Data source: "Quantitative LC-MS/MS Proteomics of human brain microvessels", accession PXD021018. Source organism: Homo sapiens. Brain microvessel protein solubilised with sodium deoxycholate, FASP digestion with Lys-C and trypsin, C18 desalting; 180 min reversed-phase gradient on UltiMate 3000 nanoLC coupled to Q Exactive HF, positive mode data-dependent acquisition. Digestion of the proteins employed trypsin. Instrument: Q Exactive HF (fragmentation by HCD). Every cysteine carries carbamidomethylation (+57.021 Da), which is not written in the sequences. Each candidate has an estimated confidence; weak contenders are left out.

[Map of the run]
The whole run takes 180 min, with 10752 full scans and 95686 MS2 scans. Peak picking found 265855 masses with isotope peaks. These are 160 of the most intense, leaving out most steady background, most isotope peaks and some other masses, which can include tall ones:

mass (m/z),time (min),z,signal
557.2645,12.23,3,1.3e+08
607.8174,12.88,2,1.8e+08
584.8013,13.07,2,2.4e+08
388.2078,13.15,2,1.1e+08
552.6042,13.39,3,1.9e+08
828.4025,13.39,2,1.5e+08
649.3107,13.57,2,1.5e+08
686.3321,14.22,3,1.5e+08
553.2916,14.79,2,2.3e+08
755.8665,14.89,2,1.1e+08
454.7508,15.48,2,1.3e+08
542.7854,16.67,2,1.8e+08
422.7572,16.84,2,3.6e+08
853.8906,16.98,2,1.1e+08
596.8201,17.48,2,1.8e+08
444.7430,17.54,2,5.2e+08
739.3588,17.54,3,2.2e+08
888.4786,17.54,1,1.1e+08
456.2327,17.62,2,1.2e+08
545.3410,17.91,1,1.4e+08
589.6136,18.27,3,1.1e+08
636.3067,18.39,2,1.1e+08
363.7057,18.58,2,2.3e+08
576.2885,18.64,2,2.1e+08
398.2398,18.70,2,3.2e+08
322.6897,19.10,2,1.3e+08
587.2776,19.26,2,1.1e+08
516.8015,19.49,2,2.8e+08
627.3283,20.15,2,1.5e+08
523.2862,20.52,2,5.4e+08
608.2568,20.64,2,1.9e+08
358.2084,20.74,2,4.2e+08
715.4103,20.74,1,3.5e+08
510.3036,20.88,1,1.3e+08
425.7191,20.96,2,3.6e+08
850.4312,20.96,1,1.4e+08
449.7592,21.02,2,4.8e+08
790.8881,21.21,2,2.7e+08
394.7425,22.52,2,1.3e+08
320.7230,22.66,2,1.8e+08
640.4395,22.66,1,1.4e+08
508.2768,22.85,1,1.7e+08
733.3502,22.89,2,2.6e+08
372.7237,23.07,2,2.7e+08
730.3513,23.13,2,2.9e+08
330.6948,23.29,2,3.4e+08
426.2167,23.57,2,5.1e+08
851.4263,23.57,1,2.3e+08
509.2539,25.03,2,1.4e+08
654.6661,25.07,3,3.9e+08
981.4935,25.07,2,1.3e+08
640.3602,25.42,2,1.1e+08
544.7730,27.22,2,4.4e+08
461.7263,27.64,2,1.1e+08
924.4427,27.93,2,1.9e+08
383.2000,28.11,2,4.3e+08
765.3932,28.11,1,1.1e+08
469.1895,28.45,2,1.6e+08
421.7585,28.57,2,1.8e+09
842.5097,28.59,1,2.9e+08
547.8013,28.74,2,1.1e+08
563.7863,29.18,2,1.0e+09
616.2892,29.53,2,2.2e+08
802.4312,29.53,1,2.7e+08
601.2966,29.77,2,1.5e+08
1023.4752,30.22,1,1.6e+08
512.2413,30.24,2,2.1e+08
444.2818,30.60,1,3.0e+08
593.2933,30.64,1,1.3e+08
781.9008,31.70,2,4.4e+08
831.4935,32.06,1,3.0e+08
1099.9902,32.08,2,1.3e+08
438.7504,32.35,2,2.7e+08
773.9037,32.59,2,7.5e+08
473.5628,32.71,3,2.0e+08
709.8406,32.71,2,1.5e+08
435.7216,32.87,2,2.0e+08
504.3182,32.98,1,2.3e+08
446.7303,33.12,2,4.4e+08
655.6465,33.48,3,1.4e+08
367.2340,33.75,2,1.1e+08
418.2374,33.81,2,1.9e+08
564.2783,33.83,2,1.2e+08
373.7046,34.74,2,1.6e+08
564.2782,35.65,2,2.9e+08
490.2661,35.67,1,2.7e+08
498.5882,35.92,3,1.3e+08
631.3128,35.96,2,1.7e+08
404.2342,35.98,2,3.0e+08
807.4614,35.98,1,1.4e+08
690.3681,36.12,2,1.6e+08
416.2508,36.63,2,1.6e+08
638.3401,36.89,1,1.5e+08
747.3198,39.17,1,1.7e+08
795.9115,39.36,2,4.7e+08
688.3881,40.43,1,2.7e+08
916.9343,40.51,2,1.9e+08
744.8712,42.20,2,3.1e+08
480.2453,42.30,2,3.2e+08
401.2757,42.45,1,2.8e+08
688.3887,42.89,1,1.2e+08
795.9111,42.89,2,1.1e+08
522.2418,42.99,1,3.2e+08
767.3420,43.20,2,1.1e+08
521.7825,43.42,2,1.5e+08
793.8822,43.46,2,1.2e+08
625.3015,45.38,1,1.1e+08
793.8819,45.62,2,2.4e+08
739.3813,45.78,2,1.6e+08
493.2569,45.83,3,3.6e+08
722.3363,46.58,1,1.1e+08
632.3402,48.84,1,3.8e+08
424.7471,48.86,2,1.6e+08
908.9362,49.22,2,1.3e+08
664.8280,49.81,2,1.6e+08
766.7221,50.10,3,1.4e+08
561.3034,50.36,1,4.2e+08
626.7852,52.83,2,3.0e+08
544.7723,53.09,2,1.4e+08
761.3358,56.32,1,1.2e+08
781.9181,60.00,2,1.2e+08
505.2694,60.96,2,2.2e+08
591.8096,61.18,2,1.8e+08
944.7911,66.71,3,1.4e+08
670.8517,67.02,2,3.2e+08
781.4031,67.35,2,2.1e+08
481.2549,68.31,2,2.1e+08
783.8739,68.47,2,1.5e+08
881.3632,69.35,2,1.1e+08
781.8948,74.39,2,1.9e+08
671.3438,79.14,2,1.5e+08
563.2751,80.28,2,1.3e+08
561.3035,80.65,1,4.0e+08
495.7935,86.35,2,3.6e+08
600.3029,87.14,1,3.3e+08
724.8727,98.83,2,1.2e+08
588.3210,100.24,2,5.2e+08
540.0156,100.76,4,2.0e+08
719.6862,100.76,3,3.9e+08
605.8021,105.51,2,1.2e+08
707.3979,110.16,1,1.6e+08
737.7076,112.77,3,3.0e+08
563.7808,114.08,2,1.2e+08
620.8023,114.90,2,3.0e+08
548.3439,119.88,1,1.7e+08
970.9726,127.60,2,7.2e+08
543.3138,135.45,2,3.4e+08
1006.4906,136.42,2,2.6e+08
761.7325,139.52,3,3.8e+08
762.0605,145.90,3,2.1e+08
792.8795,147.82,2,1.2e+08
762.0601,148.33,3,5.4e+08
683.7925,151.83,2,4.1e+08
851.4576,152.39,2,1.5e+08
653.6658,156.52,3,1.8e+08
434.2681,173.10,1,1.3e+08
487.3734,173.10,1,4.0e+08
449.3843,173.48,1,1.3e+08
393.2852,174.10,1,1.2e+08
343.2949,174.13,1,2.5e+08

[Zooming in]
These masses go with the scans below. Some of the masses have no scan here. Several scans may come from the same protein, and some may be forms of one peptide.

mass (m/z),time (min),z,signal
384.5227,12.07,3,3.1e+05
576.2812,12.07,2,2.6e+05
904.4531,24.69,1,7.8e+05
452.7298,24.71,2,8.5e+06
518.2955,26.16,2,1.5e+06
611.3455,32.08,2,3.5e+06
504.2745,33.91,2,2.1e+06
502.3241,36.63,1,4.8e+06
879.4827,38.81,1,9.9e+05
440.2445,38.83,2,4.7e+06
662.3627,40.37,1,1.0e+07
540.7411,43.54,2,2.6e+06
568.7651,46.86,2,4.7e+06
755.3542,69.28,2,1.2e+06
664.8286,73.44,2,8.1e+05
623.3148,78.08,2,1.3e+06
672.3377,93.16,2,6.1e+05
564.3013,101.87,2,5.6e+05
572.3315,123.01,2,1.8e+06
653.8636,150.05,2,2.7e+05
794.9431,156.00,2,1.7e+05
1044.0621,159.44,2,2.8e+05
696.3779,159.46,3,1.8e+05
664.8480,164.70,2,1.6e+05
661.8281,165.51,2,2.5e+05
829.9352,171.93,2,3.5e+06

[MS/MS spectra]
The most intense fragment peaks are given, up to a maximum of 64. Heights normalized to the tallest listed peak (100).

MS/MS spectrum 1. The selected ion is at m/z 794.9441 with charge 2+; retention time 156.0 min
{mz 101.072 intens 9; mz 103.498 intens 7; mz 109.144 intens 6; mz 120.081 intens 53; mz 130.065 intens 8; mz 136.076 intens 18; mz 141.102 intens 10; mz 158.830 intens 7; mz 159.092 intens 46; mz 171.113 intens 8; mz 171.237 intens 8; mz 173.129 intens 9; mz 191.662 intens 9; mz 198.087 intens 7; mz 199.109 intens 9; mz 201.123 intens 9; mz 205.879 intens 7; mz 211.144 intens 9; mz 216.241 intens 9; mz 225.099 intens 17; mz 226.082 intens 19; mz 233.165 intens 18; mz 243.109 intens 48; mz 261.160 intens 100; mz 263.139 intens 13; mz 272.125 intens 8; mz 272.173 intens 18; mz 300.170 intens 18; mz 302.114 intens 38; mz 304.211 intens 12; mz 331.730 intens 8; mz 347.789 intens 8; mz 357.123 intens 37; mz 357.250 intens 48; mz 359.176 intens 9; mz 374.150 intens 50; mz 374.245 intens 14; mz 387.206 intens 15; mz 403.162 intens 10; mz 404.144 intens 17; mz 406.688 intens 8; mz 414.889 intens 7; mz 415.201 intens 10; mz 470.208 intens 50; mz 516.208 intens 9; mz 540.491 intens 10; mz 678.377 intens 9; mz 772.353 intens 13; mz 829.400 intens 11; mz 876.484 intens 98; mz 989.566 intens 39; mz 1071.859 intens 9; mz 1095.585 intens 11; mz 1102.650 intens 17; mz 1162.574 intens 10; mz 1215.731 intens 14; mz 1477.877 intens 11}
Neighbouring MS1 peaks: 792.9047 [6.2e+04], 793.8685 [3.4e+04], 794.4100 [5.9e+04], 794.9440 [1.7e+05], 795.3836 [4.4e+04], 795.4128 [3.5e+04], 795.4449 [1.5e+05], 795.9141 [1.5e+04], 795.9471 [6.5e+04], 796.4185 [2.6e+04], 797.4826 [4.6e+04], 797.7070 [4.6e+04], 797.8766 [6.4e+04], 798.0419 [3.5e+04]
Peak assignments: y3 +PLK = 357.250; y6 +SFS = 678.377; y8 +PT = 876.484; y9 +I = 989.566; y10 +L = 1102.650; y11 +L = 1215.731; b2 +QN = 243.109; b3 +M = 374.150; b2-H2O = 225.099; b2-NH3 = 226.082; b3-NH3 = 357.123; b4-NH3 = 470.208; a1 = 101.072; internal PT-CO = 171.113; internal PT = 199.109; internal IP = 211.144; internal NML = 359.176; immonium F = 120.081
Possible sequences:
1. QNMLLIPTSFSPLK: 0.99

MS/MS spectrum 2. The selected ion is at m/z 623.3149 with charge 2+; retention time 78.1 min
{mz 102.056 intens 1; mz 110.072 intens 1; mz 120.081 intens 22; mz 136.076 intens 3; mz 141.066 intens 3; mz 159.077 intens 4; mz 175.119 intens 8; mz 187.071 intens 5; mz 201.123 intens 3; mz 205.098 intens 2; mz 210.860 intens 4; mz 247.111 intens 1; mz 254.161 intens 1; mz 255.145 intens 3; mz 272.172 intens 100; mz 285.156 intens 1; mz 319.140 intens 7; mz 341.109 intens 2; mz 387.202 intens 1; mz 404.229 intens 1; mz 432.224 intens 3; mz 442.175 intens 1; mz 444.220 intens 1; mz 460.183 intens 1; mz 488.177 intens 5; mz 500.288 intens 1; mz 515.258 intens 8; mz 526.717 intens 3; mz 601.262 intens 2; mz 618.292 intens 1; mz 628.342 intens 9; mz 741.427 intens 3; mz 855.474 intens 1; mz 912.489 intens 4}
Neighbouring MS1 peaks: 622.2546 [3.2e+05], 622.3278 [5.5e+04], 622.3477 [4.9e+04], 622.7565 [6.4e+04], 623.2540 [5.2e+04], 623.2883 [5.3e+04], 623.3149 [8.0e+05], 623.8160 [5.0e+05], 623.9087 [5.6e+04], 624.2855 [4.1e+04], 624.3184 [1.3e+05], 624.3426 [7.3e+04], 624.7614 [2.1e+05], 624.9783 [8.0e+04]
Peak assignments: y1 +R = 175.119; y2 +P = 272.172; y3 +D = 387.202; y4 +G = 444.220; y5 +A = 515.258; y6 +I = 628.342; y7 +L = 741.427; y8 +N = 855.474; y9 +G = 912.489; b2 +GE = 187.071; b6 = 618.292; y2-H2O = 254.161; y2-NH3 = 255.145; b5-NH3 = 488.177; b6-NH3 = 601.262; a2 = 159.077; internal FG = 205.098; internal GNL = 285.156; internal FGN = 319.140; internal FGNL = 432.224; immonium E = 102.056; immonium F = 120.081
Possible sequences:
1. GEFGNLIAGDPR: 0.99

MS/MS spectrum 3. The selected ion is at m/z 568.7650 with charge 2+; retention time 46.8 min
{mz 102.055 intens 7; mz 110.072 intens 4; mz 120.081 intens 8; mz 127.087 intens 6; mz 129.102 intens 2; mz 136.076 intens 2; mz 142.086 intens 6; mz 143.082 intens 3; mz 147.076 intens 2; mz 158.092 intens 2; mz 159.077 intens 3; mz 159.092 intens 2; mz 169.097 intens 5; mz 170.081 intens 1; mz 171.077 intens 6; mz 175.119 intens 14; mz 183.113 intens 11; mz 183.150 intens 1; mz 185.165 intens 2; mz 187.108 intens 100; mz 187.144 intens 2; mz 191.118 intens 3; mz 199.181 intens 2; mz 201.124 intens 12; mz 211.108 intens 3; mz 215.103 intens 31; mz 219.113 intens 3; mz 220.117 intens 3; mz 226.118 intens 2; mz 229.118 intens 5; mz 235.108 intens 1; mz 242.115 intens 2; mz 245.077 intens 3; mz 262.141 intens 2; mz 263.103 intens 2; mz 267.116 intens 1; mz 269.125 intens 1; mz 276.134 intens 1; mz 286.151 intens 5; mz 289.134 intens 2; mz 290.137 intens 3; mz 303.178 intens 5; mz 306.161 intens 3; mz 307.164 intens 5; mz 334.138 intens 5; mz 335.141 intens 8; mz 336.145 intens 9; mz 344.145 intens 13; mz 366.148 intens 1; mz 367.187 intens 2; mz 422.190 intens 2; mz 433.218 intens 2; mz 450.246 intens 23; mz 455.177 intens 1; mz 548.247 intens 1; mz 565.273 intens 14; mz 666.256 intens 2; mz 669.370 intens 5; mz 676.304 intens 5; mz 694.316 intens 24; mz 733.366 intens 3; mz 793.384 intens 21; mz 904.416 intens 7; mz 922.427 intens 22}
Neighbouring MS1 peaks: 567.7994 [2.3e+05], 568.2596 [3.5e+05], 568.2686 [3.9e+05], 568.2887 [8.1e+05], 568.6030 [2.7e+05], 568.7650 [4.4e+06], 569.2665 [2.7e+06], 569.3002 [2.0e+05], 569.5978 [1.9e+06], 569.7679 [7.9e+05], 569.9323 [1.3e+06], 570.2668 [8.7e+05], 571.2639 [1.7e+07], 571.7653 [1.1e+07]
Peak assignments: y1 +R = 175.119; y2 +Q = 303.178; y3 +F = 450.246; y4 +D = 565.273; y5 +E = 694.316; y6 +V = 793.384; y7 +E = 922.427; b2 +DV = 215.103; b3 +E = 344.145; y1-NH3 = 158.092; y2-NH3 = 286.151; y3-NH3 = 433.218; y4-NH3 = 548.247; y5-H2O = 676.304; y7-H2O = 904.416; a2 = 187.108; internal VE-CO = 201.124; internal VE-H2O = 211.108; internal VE = 229.118; internal DF-CO = 235.108; internal ED = 245.077; internal DF = 263.103; internal FQ = 276.134; immonium E = 102.055; immonium F = 120.081
Possible sequences:
1. DVEVEDFQR: 0.99

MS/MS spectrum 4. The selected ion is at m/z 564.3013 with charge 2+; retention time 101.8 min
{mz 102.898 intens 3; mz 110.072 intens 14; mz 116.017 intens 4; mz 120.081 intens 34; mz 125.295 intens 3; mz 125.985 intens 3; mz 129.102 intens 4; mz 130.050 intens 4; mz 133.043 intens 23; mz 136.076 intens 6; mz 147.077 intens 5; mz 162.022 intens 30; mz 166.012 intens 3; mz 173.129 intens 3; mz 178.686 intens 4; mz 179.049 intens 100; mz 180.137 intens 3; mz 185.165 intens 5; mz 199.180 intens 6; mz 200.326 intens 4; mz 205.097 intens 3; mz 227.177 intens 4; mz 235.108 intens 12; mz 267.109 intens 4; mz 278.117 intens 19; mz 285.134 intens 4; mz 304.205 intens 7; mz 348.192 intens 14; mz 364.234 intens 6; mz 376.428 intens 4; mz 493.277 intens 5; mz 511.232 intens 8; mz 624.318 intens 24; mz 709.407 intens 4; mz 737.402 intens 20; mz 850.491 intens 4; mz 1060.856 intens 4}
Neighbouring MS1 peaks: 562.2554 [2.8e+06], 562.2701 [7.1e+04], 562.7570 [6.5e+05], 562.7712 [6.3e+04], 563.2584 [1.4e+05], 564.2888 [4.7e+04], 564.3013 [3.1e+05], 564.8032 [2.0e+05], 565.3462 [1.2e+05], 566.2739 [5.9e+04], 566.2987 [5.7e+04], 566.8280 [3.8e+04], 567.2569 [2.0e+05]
Peak assignments: y1 +C = 179.049; y2 +V = 278.117; b2 +LL = 227.177; b3 +H = 364.234; b4 +E = 493.277; b5 +M = 624.318; b6 +I = 737.402; b7 +L = 850.491; a2 = 199.180; a6 = 709.407; internal HE = 267.109; internal LHEM = 511.232; immonium H = 110.072; immonium C(cam) = 133.043
Possible sequences:
1. LLHEMILVC: 0.99

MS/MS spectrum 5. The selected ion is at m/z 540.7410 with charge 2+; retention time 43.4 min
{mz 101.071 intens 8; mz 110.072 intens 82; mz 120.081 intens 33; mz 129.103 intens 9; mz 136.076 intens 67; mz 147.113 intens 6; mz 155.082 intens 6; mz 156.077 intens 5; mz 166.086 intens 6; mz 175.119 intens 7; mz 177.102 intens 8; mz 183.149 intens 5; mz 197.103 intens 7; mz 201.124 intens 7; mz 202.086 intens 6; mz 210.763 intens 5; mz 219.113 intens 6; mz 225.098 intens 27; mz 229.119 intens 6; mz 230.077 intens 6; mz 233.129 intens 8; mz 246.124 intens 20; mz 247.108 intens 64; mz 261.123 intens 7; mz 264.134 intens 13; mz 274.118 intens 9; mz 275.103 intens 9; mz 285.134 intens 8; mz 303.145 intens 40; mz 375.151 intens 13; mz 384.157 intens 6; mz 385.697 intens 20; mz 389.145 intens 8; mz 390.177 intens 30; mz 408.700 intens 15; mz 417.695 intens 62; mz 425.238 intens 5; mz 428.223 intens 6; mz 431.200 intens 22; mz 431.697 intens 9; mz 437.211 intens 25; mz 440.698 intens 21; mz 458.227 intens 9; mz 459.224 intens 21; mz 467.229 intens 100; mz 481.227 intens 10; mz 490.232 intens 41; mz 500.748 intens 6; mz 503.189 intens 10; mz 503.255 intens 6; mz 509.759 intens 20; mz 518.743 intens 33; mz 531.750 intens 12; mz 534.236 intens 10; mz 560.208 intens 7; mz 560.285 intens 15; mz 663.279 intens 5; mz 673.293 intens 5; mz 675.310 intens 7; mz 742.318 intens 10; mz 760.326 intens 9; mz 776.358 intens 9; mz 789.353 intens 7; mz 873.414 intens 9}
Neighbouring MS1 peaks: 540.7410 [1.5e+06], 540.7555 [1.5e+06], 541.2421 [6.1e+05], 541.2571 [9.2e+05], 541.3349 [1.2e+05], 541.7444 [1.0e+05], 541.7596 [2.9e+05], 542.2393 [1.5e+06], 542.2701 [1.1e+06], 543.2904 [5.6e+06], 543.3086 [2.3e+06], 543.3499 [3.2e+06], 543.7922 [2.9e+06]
Peak assignments: y1 +F = 166.086; y2 +H = 303.145; y3 +S = 390.177; y5 +GL = 560.285; y6 +D = 675.310; y7 +N = 789.353; y2-H2O = 285.134; b2-H2O = 274.118; b2-NH3 = 275.103; b3-NH3 = 389.145; b4-H2O = 503.189; b5-H2O = 560.208; b6-H2O = 673.293; b7-H2O = 760.326; a1 = 101.071; a2 = 264.134; immonium H = 110.072; immonium F = 120.081; immonium Y = 136.076
Possible sequences:
1. QYNDGLSHF: 0.99

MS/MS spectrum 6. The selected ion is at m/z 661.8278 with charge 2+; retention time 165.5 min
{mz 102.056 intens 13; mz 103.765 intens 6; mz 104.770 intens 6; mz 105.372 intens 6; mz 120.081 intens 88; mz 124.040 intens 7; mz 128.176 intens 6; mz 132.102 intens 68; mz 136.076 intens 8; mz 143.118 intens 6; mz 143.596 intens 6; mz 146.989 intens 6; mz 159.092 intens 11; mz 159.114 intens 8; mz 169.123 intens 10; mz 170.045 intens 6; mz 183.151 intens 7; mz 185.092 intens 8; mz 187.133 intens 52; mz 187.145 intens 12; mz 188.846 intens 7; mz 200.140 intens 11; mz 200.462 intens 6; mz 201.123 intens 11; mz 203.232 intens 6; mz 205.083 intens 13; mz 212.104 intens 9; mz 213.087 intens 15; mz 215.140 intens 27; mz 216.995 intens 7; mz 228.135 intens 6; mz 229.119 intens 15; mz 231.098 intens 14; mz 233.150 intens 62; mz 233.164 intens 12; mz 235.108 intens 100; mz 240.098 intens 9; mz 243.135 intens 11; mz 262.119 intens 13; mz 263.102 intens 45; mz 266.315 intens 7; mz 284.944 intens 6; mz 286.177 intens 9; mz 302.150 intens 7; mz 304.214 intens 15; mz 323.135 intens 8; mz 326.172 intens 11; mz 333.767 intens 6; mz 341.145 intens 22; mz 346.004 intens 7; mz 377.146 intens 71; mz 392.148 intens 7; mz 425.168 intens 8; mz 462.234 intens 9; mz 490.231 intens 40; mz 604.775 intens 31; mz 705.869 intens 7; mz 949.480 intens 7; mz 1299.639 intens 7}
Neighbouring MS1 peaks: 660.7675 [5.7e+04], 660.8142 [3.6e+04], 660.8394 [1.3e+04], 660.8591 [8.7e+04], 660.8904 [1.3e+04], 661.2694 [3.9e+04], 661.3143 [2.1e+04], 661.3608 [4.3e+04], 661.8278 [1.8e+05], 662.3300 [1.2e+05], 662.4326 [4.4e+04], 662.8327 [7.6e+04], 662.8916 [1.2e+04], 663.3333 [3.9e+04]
Peak assignments: y1 +L = 132.102; y2 +T = 233.150; b2 +DF = 263.102; b3 +N = 377.146; b4 +L = 490.231; y2-H2O = 215.140; a2 = 235.108; a4 = 462.234; internal NL-CO = 200.140; internal TE-H2O = 213.087; internal NL = 228.135; internal TE = 231.098; internal LE = 243.135; internal FN = 262.119; immonium E = 102.056; immonium F = 120.081
Possible sequences:
1. DFNLLEQTETL: 0.99

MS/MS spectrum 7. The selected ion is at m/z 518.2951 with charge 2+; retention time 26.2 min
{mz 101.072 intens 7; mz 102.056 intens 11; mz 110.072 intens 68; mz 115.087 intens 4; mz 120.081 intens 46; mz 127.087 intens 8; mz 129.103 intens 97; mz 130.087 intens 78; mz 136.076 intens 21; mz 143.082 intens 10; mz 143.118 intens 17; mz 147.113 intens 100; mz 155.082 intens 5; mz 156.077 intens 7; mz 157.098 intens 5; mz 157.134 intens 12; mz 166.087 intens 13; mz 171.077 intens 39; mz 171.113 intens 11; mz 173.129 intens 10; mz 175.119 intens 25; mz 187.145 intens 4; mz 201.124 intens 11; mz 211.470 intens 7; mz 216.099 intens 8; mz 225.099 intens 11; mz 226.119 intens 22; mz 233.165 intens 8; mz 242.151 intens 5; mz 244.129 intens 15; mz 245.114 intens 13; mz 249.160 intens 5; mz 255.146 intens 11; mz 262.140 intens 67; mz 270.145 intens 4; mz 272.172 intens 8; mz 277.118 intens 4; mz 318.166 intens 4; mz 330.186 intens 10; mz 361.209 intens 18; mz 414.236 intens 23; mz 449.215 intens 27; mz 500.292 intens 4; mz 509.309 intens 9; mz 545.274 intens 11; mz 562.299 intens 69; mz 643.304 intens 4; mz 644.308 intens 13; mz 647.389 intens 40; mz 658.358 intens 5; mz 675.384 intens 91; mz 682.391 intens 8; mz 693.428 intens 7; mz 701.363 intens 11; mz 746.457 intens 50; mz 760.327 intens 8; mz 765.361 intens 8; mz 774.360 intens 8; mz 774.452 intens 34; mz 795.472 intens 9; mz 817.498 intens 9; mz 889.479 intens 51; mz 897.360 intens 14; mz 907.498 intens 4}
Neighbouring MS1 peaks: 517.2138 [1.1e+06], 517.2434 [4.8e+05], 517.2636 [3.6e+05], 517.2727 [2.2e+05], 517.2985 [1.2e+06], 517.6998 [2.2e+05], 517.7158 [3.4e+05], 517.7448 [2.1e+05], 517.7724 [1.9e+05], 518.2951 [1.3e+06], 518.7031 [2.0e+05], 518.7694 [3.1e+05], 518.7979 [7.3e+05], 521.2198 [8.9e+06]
Peak assignments: y1 +K = 147.113; y2 +D = 262.140; y3 +V = 361.209; b3 +RYE = 449.215; b4 +L = 562.299; b5 +I = 675.384; b6 +V = 774.452; b7 +D = 889.479; y1-H2O = 129.103; y1-NH3 = 130.087; y2-H2O = 244.129; y2-NH3 = 245.114; b4-NH3 = 545.274; b5-NH3 = 658.358; a5 = 647.389; a6 = 746.457; immonium E = 102.056; immonium Y = 136.076
Possible sequences:
1. RYELIVDK: 0.99

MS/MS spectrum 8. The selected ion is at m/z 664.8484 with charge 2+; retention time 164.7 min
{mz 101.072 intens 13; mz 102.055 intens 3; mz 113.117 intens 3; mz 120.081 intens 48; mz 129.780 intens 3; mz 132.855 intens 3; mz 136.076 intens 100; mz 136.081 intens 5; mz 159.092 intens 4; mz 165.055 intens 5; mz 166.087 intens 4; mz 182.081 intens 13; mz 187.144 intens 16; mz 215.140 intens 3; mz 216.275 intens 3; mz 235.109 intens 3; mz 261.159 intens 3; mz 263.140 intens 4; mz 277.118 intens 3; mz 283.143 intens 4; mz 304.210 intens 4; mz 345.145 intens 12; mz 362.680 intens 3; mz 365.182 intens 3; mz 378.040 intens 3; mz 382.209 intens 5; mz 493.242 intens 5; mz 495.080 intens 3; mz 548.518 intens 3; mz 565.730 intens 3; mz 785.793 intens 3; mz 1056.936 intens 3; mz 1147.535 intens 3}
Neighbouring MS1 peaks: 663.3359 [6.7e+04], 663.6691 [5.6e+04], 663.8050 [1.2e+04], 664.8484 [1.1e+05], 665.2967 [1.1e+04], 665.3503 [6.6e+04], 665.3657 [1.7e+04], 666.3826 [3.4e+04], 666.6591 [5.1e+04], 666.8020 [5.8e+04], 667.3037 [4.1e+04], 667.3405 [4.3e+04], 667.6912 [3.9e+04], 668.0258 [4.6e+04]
Peak assignments: y1 +Y = 182.081; y2 +Y = 345.145; b2 +TL = 215.140; a2 = 187.144; internal LF = 261.159; internal PNGL = 382.209; immonium Q = 101.072; immonium F = 120.081; immonium Y = 136.076
Possible sequences:
1. TLQPNGLLFYY: 0.35

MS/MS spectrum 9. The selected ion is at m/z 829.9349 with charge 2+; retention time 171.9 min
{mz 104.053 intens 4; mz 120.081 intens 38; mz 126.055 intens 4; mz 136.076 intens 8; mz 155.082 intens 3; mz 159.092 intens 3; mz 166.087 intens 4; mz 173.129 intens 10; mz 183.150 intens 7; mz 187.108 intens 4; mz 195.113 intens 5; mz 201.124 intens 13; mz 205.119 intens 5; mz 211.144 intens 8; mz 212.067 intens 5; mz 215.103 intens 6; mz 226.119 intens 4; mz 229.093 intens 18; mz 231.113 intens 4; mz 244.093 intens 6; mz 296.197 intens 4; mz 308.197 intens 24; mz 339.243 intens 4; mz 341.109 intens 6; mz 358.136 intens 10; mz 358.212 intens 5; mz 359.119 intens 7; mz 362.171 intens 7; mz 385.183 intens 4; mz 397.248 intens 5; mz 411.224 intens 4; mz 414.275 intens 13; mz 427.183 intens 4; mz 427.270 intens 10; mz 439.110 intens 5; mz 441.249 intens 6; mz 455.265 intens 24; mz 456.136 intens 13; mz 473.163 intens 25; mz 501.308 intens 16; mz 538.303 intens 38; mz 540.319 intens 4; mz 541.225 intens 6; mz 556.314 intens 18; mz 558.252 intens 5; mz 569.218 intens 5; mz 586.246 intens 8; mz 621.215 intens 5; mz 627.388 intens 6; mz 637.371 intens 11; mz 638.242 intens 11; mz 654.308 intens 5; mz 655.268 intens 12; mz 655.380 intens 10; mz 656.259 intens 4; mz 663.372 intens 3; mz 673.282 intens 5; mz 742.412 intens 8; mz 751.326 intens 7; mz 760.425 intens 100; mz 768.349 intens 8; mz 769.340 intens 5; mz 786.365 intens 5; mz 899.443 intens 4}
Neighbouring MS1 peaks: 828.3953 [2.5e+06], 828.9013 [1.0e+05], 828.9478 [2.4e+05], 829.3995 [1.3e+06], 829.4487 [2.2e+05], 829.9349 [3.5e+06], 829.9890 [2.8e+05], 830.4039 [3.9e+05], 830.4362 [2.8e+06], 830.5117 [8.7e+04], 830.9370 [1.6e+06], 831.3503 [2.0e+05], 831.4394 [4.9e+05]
Peak assignments: y2 +VS = 205.119; y6 = 663.372; y7 +P = 760.425; b2 +NN = 229.093; b3 +E = 358.136; b4 +D = 473.163; b5 +I = 586.246; b6 +S = 673.282; b7 +I = 786.365; b8 +I = 899.443; y2-H2O = 187.108; y7-H2O = 742.412; b2-NH3 = 212.067; b3-NH3 = 341.109; b4-NH3 = 456.136; b5-NH3 = 569.218; b6-H2O = 655.268; b6-NH3 = 656.259; b7-H2O = 768.349; b7-NH3 = 769.340; a5 = 558.252; internal IS-CO = 173.129; internal IP-CO = 183.150; internal PP = 195.113; internal IS = 201.124; internal IP = 211.144; internal NE = 244.093; internal IPP = 308.197; internal PLF = 358.212; internal NED = 359.119; internal PPLF = 455.265; internal PPLFT = 556.314; internal PPLFTV = 655.380; immonium F = 120.081
Possible sequences:
1. NNEDISIIPPLFTVS: 0.99

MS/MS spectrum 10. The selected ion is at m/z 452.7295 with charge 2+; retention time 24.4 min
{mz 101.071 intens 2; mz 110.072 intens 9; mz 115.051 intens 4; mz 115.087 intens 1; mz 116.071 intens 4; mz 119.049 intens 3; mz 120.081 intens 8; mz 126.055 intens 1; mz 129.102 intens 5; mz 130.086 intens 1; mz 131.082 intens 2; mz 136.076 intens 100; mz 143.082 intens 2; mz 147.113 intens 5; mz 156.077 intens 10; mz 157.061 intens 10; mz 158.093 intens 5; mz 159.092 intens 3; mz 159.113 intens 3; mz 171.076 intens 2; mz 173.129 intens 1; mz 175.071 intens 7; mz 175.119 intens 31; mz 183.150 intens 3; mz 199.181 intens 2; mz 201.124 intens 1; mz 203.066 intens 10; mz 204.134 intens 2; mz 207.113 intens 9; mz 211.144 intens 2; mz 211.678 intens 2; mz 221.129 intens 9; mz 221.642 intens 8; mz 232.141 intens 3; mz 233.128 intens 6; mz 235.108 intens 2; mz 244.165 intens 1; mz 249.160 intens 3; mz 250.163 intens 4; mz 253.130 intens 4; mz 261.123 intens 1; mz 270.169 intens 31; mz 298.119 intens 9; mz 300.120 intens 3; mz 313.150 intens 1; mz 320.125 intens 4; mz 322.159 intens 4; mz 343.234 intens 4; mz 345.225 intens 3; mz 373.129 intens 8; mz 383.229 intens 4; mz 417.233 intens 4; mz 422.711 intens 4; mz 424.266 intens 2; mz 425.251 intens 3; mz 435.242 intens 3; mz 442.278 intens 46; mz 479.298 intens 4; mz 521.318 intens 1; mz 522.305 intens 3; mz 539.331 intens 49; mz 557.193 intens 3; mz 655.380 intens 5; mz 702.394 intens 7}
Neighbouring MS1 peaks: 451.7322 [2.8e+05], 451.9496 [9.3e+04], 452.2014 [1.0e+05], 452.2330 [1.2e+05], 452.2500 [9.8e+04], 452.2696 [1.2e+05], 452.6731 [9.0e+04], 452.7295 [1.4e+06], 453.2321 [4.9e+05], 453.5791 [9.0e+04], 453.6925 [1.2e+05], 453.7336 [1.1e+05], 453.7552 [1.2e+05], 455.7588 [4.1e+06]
Peak assignments: y1 +R = 175.119; y2 +G = 232.141; y3 +L = 345.225; y4 +P = 442.278; y4++ = 221.642; y5 +P = 539.331; y5++ = 270.169; y6 +Y = 702.394; b2 +SD = 203.066; y1-NH3 = 158.093; y4-H2O = 424.266; y4-NH3 = 425.251; y5-NH3 = 522.305; a2 = 175.071; internal PL-CO = 183.150; internal PL = 211.144; internal YP-CO = 233.128; internal YP = 261.123; immonium Y = 136.076
Possible sequences:
1. SDYPPLGR: 0.99

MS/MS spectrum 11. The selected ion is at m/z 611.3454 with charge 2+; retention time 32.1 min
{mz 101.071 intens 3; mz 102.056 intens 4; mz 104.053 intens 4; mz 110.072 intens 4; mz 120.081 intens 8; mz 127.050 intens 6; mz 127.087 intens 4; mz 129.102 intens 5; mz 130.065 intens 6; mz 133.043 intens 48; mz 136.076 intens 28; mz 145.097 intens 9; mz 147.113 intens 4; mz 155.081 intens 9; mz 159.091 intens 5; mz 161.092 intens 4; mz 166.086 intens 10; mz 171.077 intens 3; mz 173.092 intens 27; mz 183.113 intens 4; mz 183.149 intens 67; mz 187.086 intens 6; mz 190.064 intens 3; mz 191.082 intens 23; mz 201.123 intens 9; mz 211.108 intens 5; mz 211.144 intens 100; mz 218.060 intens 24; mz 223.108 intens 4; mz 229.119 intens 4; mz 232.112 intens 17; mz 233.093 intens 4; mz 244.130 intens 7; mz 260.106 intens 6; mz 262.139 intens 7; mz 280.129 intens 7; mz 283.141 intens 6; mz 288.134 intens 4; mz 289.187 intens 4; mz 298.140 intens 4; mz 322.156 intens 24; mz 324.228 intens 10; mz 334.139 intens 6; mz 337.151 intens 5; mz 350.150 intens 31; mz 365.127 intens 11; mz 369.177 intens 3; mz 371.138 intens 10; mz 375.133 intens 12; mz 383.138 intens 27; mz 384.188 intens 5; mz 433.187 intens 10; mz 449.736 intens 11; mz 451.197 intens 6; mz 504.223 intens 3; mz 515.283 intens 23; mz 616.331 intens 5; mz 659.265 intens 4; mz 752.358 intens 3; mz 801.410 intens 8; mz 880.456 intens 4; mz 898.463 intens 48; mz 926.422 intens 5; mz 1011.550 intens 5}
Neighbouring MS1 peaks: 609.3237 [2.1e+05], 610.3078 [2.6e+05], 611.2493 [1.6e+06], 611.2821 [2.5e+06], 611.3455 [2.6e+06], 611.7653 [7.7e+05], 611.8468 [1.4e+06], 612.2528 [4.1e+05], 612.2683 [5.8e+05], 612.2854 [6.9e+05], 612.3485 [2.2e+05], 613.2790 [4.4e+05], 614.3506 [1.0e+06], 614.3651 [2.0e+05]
Peak assignments: y1 +K = 147.113; y3 +AA = 289.187; y5 +PE = 515.283; y6 +T = 616.331; y8 +GQ = 801.410; y9 +P = 898.463; y9++ = 449.736; y10 +L = 1011.550; b2 +PL = 211.144; b3 +L = 324.228; y1-H2O = 129.102; y2-NH3 = 201.123; y9-H2O = 880.456; a2 = 183.149; internal PEA-H2O = 280.129; internal PGQ = 283.141; internal PEA = 298.140; internal PEAA = 369.177; internal PGQT = 384.188; immonium Q = 101.071; immonium E = 102.056
Possible sequences:
1. PLLPGQTPEAAK: 0.99

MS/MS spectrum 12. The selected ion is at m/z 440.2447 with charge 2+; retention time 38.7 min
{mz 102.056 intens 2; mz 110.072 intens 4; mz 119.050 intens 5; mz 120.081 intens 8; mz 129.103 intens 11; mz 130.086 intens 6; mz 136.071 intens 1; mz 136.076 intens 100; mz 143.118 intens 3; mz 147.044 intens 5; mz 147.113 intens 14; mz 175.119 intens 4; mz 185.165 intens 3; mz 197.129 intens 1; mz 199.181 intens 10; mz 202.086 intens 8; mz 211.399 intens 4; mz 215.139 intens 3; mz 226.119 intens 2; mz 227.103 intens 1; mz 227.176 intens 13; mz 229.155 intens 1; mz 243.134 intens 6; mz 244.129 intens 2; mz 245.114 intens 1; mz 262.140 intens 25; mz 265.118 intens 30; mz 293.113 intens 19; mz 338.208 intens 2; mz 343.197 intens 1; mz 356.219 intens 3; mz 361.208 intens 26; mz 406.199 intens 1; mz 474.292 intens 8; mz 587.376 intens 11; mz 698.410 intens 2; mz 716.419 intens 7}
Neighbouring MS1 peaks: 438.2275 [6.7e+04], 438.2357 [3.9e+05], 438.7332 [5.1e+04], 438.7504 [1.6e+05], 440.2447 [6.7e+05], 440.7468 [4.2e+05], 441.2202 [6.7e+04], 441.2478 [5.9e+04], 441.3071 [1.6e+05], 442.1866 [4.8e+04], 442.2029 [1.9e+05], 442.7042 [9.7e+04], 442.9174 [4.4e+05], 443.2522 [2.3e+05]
Compared with scan 7, the neutral mass is about 156.10 Da lighter. Shared peaks include that scan's y1, y2 and y3. Moved by the same mass: scan 7's b3 to 293.113 (b2 here), b4 to 406.199 (b3 here).
Peak assignments: y1 +K = 147.113; y2 +D = 262.140; y3 +V = 361.208; y4 +I = 474.292; y5 +L = 587.376; y6 +E = 716.419; b2 +YE = 293.113; b3 +L = 406.199; y1-H2O = 129.103; y1-NH3 = 130.086; y2-H2O = 244.129; y2-NH3 = 245.114; y3-H2O = 343.197; y6-H2O = 698.410; a2 = 265.118; internal LI-CO = 199.181; internal EL-CO = 215.139; internal LI = 227.176; internal EL = 243.134; internal ELI-H2O = 338.208; internal ELI = 356.219; immonium E = 102.056; immonium Y = 136.076
Possible sequences:
1. YELIVDK: 0.99

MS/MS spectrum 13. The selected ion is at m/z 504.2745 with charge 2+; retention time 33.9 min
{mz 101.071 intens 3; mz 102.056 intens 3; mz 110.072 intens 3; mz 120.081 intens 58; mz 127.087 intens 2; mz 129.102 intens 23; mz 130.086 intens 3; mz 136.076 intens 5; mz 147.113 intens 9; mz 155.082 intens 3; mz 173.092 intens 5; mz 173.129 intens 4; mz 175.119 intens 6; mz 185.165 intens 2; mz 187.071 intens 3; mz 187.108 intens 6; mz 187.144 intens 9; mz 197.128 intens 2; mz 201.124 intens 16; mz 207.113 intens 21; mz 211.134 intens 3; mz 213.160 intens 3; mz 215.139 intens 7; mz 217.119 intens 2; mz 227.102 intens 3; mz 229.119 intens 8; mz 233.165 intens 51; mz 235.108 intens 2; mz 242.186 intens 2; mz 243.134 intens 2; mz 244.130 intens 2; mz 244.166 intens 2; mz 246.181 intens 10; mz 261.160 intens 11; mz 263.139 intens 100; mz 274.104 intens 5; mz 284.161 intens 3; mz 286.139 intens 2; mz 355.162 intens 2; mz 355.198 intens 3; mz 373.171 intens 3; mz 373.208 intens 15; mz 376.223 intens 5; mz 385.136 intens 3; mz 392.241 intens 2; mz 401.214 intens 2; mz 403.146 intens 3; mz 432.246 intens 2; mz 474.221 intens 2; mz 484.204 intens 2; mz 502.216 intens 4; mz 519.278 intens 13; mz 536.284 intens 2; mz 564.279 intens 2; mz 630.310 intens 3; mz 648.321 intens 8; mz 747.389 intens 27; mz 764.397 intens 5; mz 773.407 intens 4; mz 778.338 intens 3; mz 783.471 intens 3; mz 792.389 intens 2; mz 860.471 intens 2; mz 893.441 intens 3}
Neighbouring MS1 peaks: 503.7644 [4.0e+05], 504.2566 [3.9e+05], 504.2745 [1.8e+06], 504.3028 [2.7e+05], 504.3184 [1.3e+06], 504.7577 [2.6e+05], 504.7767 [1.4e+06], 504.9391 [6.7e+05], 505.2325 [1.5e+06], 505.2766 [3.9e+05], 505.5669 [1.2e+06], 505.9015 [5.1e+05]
Peak assignments: y1 +K = 147.113; y2 +V = 246.181; y4 +GE = 432.246; y5 +S = 519.278; y6 +E = 648.321; y7 +V = 747.389; y8 +I = 860.471; b2 +FI = 261.160; y1-H2O = 129.102; y1-NH3 = 130.086; y6-H2O = 630.310; a2 = 233.165; internal ESG = 274.104; internal GEV = 286.139; internal VESG = 373.171; internal ESGE = 403.146; immonium E = 102.056; immonium F = 120.081
Possible sequences:
1. FIVESGEVK: 0.99

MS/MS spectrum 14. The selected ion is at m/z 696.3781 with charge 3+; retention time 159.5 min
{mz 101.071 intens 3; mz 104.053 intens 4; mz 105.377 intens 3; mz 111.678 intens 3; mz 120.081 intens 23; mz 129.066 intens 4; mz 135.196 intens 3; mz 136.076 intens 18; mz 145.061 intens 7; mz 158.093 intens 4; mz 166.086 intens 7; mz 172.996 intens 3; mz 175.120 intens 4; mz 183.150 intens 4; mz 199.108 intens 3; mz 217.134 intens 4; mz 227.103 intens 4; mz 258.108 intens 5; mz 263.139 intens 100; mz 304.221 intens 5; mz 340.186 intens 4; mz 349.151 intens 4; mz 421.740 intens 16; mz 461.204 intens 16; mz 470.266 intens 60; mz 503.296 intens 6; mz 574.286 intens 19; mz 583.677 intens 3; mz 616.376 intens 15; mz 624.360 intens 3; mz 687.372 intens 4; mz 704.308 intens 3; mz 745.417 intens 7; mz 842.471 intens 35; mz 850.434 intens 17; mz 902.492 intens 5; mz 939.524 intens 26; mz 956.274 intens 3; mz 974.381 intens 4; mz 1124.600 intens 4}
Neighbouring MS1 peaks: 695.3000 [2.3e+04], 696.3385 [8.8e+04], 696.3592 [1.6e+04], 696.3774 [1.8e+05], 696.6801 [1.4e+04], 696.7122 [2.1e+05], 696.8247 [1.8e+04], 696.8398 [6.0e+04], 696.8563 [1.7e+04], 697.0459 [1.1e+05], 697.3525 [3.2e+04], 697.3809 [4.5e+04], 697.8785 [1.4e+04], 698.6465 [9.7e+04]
Peak assignments: y1 +R = 175.120; y4 +LQS = 503.296; y5 +I = 616.376; y6 +E = 745.417; y7 +P = 842.471; y7++ = 421.740; y8 +P = 939.524; y8++ = 470.266; y11 +GGA = 1124.600; b5 = 574.286; b6 +I = 687.372; b7 +Y = 850.434; y1-NH3 = 158.093; a2 = 183.150; internal GA = 129.066; internal PE-CO = 199.108; internal PE = 227.103; internal PEI = 340.186; internal PFTD = 461.204; immonium Q = 101.071; immonium F = 120.081; immonium Y = 136.076
Possible sequences:
1. IPFTDIYIGGAPPEILQSR: 0.99

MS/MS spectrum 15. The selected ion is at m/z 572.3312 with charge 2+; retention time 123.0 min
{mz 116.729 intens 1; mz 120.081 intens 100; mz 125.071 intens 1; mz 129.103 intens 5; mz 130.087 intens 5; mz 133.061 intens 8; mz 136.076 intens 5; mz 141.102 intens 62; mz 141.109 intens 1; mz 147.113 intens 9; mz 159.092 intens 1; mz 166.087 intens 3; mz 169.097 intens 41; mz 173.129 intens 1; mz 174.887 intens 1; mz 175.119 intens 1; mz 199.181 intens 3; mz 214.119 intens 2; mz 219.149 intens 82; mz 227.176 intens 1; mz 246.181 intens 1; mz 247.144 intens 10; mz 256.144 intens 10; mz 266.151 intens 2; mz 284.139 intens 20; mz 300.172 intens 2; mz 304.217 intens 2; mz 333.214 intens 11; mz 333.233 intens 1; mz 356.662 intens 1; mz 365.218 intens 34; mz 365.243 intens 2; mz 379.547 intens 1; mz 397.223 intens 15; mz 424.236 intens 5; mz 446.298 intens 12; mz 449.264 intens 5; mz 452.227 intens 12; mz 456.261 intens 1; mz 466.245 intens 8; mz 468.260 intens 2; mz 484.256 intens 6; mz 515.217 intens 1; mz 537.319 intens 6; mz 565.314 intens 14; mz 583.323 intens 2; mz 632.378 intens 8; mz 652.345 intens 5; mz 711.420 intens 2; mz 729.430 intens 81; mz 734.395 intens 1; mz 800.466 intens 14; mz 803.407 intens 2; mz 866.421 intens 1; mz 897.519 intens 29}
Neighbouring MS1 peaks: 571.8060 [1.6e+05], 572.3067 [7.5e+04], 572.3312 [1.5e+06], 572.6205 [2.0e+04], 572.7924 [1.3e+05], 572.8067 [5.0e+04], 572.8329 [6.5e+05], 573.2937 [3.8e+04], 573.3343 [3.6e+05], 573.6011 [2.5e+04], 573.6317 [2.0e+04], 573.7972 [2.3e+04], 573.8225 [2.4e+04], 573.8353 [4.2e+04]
Peak assignments: y1 +K = 147.113; y2 +V = 246.181; y3 +S = 333.214; y4 +L = 446.298; y5 +W = 632.378; y6 +P = 729.430; y6++ = 365.218; y7 +A = 800.466; y8 +P = 897.519; y8++ = 449.264; b2 +FV = 247.144; y1-H2O = 129.103; y1-NH3 = 130.087; y6-H2O = 711.420; b4-H2O = 397.223; a2 = 219.149; internal PA-CO = 141.102; internal PA = 169.097; internal PW-CO = 256.144; internal PAP = 266.151; internal PW = 284.139; internal WL = 300.172; internal PAPW = 452.227; internal APWL = 468.260; internal PWLS = 484.256; internal PAPWL = 565.314; internal PWLSV = 583.323; internal PAPWLS = 652.345; immonium F = 120.081; immonium W = 159.092
Possible sequences:
1. FVPAPWLSVK: 0.99

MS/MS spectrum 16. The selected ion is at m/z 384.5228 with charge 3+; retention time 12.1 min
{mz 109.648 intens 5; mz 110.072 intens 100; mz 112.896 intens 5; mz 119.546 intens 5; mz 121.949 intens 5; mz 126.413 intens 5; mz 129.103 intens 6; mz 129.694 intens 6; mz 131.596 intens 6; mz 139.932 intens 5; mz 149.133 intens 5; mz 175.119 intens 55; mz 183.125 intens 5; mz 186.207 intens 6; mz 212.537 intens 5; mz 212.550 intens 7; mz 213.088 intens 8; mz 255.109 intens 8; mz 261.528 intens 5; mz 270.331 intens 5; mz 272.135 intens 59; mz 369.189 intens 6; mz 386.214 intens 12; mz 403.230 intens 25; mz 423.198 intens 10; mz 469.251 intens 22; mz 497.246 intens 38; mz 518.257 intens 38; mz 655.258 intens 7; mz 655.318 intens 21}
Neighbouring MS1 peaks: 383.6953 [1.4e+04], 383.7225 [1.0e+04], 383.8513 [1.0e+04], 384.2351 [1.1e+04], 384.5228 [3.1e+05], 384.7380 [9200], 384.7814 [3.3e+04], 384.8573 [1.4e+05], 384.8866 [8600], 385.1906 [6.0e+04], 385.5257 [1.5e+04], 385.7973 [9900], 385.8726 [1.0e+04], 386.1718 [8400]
Peak assignments: y1 +R = 175.119; y3 +LD = 403.230; y4 +D = 518.257; y5 +H = 655.318; b2 +RD = 272.135; b3 +P = 369.189; b4 +Q = 497.246; b2-NH3 = 255.109; b7-NH3++ = 423.198; a4 = 469.251; internal DP = 213.088; immonium H = 110.072
Possible sequences:
1. RDPQHDLDR: 0.99

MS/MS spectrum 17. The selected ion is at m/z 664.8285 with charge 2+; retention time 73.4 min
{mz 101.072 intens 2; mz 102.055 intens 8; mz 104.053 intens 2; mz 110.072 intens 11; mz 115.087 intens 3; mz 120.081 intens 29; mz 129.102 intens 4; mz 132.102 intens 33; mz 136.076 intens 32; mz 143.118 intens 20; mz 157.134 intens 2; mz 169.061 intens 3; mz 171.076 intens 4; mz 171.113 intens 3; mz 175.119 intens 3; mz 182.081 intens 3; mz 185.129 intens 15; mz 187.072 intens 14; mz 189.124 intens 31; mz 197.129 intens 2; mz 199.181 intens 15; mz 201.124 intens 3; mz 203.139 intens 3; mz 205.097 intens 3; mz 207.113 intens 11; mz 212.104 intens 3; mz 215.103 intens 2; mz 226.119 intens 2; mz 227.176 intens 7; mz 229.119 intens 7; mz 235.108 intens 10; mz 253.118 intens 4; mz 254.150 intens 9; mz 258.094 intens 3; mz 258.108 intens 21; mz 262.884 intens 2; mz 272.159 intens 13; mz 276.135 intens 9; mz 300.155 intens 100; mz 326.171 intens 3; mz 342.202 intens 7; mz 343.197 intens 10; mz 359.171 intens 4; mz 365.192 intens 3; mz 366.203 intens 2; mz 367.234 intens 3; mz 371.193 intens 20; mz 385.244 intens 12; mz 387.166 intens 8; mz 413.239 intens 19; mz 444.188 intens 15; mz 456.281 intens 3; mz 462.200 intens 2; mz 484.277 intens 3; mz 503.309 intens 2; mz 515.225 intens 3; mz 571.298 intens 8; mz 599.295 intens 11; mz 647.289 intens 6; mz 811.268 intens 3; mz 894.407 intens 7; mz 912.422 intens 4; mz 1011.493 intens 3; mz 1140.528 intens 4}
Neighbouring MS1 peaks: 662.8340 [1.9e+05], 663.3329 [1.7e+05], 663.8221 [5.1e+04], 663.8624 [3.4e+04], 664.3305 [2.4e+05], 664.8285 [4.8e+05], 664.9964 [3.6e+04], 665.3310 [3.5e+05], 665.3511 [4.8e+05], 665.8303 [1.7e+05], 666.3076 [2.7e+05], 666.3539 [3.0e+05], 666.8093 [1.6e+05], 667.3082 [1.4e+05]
Peak assignments: y1 +L = 132.102; y2 +G = 189.124; b2 +YA = 235.108; b5 +LNH = 599.295; b8 +PDT = 912.422; b9 +V = 1011.493; b10 +E = 1140.528; y2-H2O = 171.113; y3-H2O = 300.155; b8-H2O = 894.407; a2 = 207.113; a5 = 571.298; internal AL-CO = 157.134; internal EG-H2O = 169.061; internal AL = 185.129; internal EG = 187.072; internal TV = 201.124; internal VE = 229.119; internal LNH = 365.192; immonium E = 102.055; immonium H = 110.072; immonium Y = 136.076
Possible sequences:
1. YALNHPDTVEGL: 0.99

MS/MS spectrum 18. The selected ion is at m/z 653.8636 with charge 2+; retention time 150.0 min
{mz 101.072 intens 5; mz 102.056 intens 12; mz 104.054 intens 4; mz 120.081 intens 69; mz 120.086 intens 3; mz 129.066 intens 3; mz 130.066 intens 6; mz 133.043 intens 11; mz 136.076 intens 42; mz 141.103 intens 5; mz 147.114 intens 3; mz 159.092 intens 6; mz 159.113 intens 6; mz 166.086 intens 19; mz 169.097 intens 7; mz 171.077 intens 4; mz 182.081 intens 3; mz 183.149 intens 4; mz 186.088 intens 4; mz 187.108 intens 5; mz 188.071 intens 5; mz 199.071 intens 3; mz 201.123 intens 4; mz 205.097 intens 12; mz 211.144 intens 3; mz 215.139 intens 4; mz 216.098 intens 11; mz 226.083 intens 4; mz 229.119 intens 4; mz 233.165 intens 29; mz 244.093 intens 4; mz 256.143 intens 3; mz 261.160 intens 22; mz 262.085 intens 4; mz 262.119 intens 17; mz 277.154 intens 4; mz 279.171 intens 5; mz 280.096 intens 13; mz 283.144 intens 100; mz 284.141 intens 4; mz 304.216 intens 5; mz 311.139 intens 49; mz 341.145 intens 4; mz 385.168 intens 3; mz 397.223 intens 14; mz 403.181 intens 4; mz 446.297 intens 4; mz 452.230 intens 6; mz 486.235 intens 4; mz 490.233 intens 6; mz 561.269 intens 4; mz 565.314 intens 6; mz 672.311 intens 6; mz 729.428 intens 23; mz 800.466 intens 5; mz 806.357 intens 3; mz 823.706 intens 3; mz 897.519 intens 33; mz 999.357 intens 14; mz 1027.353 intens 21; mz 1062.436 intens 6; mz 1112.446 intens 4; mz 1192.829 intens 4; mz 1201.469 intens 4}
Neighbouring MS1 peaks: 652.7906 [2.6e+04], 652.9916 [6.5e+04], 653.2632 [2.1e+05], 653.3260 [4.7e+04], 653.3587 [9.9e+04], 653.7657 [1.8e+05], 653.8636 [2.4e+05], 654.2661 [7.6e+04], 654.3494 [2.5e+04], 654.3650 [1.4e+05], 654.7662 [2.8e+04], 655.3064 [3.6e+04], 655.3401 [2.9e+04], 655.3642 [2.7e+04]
Compared with scan 15, this peptide measures about 163.06 Da heavier. The peaks in common include scan 15's y1, y4, y6, y7 and y8.
Peak assignments: y1 +K = 147.114; y4 +LSV = 446.297; y6 +PW = 729.428; y7 +A = 800.466; y8 +P = 897.519; b2 +YF = 311.139; a2 = 283.144; internal PA-CO = 141.103; internal SV-CO = 159.113; internal PA = 169.097; internal SV = 187.108; internal LS = 201.123; internal PW-CO = 256.143; internal PW = 284.141; internal PWL = 397.223; internal PAPW = 452.230; internal PAPWL = 565.314; immonium F = 120.081; immonium Y = 136.076; immonium W = 159.092
Possible sequences:
1. YFVPAPWLSVK: 0.99

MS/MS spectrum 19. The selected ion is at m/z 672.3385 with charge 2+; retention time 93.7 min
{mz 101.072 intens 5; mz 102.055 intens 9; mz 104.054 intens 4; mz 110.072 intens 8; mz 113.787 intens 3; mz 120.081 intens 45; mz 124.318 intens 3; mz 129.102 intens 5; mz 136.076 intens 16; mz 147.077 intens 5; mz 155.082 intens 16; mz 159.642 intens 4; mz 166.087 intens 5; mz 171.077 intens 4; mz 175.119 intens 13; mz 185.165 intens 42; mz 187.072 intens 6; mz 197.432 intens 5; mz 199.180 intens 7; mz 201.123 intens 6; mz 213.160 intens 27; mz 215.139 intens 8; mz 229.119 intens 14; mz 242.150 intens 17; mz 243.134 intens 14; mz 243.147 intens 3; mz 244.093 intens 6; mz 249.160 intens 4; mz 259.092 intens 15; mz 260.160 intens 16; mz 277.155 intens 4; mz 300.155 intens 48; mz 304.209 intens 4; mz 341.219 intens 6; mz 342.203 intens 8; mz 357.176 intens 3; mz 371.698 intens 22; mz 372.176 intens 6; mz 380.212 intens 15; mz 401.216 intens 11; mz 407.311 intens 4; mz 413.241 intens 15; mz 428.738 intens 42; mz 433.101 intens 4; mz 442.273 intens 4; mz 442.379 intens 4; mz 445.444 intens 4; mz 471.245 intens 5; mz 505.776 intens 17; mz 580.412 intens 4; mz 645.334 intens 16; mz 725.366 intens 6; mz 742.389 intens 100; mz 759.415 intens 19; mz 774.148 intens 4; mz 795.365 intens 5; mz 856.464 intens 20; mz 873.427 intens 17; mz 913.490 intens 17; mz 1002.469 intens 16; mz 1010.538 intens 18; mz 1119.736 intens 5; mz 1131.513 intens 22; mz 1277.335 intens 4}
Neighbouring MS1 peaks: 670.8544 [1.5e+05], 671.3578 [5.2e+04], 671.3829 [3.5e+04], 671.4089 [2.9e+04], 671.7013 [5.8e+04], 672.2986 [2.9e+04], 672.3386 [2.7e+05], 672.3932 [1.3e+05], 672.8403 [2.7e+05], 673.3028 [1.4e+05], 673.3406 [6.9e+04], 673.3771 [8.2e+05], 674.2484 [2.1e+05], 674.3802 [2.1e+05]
Peak assignments: y1 +R = 175.119; y3 +PE = 401.216; y5 +PF = 645.334; y6 +P = 742.389; y6++ = 371.698; y7 +M = 873.427; y8 +E = 1002.469; y9 +E = 1131.513; b2 +VL = 213.160; b3 +E = 342.203; b4 +E = 471.245; y6-NH3 = 725.366; a2 = 185.165; internal LE-CO = 215.139; internal LE = 243.134; internal EE = 259.092; internal LEE = 372.176; immonium E = 102.055; immonium M = 104.054; immonium F = 120.081
Possible sequences:
1. VLEEMPPFPER: 0.99

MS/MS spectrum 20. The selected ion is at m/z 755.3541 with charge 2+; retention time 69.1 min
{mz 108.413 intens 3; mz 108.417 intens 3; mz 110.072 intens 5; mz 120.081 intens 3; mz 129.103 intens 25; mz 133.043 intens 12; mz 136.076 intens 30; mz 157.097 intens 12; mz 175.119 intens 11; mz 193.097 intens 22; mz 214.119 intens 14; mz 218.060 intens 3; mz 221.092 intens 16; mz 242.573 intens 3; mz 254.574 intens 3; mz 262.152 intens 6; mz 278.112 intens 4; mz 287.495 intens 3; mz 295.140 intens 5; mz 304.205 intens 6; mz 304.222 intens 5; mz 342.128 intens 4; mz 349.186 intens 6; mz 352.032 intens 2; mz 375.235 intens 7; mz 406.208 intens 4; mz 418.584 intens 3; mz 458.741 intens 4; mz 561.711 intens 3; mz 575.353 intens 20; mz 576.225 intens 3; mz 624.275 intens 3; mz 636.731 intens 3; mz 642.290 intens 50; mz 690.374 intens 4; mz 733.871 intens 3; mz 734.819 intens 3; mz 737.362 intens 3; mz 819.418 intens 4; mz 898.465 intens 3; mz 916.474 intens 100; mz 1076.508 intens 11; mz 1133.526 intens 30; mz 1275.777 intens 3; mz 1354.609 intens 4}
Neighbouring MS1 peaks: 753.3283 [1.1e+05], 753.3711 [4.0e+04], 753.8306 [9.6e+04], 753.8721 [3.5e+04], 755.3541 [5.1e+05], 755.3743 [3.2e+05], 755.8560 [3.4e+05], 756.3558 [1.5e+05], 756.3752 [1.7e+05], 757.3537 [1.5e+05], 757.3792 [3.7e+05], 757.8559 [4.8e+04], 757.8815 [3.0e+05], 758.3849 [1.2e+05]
Peak assignments: y1 +R = 175.119; y2 +S = 262.152; y3 +I = 375.235; y5 +SL = 575.353; y6 +D = 690.374; y7 +E = 819.418; y8 +P = 916.474; y8++ = 458.741; y9 +C = 1076.508; y10 +G = 1133.526; b2 +GV = 157.097; b3 +G = 214.119; y8-H2O = 898.465; b6-H2O = 576.225; a2 = 129.103; internal GY-CO = 193.097; internal GC = 218.060; internal GY = 221.092; internal GYG = 278.112; internal PED = 342.128; immonium C(cam) = 133.043; immonium Y = 136.076
Possible sequences:
1. GVGYGCPEDSLISR: 0.99

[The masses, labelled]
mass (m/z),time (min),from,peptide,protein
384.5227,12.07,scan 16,RDPQHDLDR,UQCRFS1P1 (or a close relative)
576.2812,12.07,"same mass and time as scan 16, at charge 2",RDPQHDLDR,UQCRFS1P1 (or a close relative)
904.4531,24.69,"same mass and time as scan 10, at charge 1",SDYPPLGR,EEF1A1 (or a close relative)
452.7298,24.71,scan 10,SDYPPLGR,EEF1A1 (or a close relative)
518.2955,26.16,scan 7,RYELIVDK,LAMA4
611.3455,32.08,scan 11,PLLPGQTPEAAK,NDRG2
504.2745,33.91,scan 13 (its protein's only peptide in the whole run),FIVESGEVK,PRKAR2B (rests on one peptide)
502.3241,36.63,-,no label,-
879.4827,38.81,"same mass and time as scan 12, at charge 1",YELIVDK,LAMA4
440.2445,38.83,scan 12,YELIVDK,LAMA4
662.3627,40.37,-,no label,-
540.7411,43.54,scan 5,QYNDGLSHF,LAMA4
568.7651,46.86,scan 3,DVEVEDFQR,LAMA4
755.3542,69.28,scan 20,GVGYGCPEDSLISR,LAMA4
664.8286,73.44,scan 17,YALNHPDTVEGL,NDRG2
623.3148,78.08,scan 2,GEFGNLIAGDPR,AP2A1 (or a close relative)
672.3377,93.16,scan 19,VLEEMPPFPER,AP2A1 (or a close relative)
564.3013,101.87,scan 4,LLHEMILVC,COPB1
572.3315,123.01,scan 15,FVPAPWLSVK,AP2A1 (or a close relative)
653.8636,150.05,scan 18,YFVPAPWLSVK,AP2A1 (or a close relative)
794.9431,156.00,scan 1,QNMLLIPTSFSPLK,NIPSNAP3A
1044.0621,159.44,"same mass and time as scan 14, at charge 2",IPFTDIYIGGAPPEILQSR,LAMA4
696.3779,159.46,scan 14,IPFTDIYIGGAPPEILQSR,LAMA4
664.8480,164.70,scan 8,TLQPNGLLFYY (only a guess),"LAMA4, if the peptide is right"
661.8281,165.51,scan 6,DFNLLEQTETL,LAMA4
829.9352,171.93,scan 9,NNEDISIIPPLFTVS,SSR4

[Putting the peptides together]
- Scans 2, 15, 18 and 19: 4 peptides of AP-2 complex subunit alpha-1 (AP2A1, O95782). These scans cover residues 250-260, 505-516 and 598-608 of its 977 residues. Each could also come from a close relative.
- Scans 3, 5, 6, 7, 12, 14 and 20: 7 peptides of Laminin subunit alpha-4 (LAMA4, Q16363). These scans cover residues 1168-1186, 1211-1235, 1306-1314, 1323-1330 and 1382-1390 of its 1823 residues. Scan 8 may belong here too.
- Scans 11 and 17: 2 peptides of Protein NDRG2 (NDRG2, Q9UN36). These scans cover residues 14-25 and 155-166 of its 371 residues.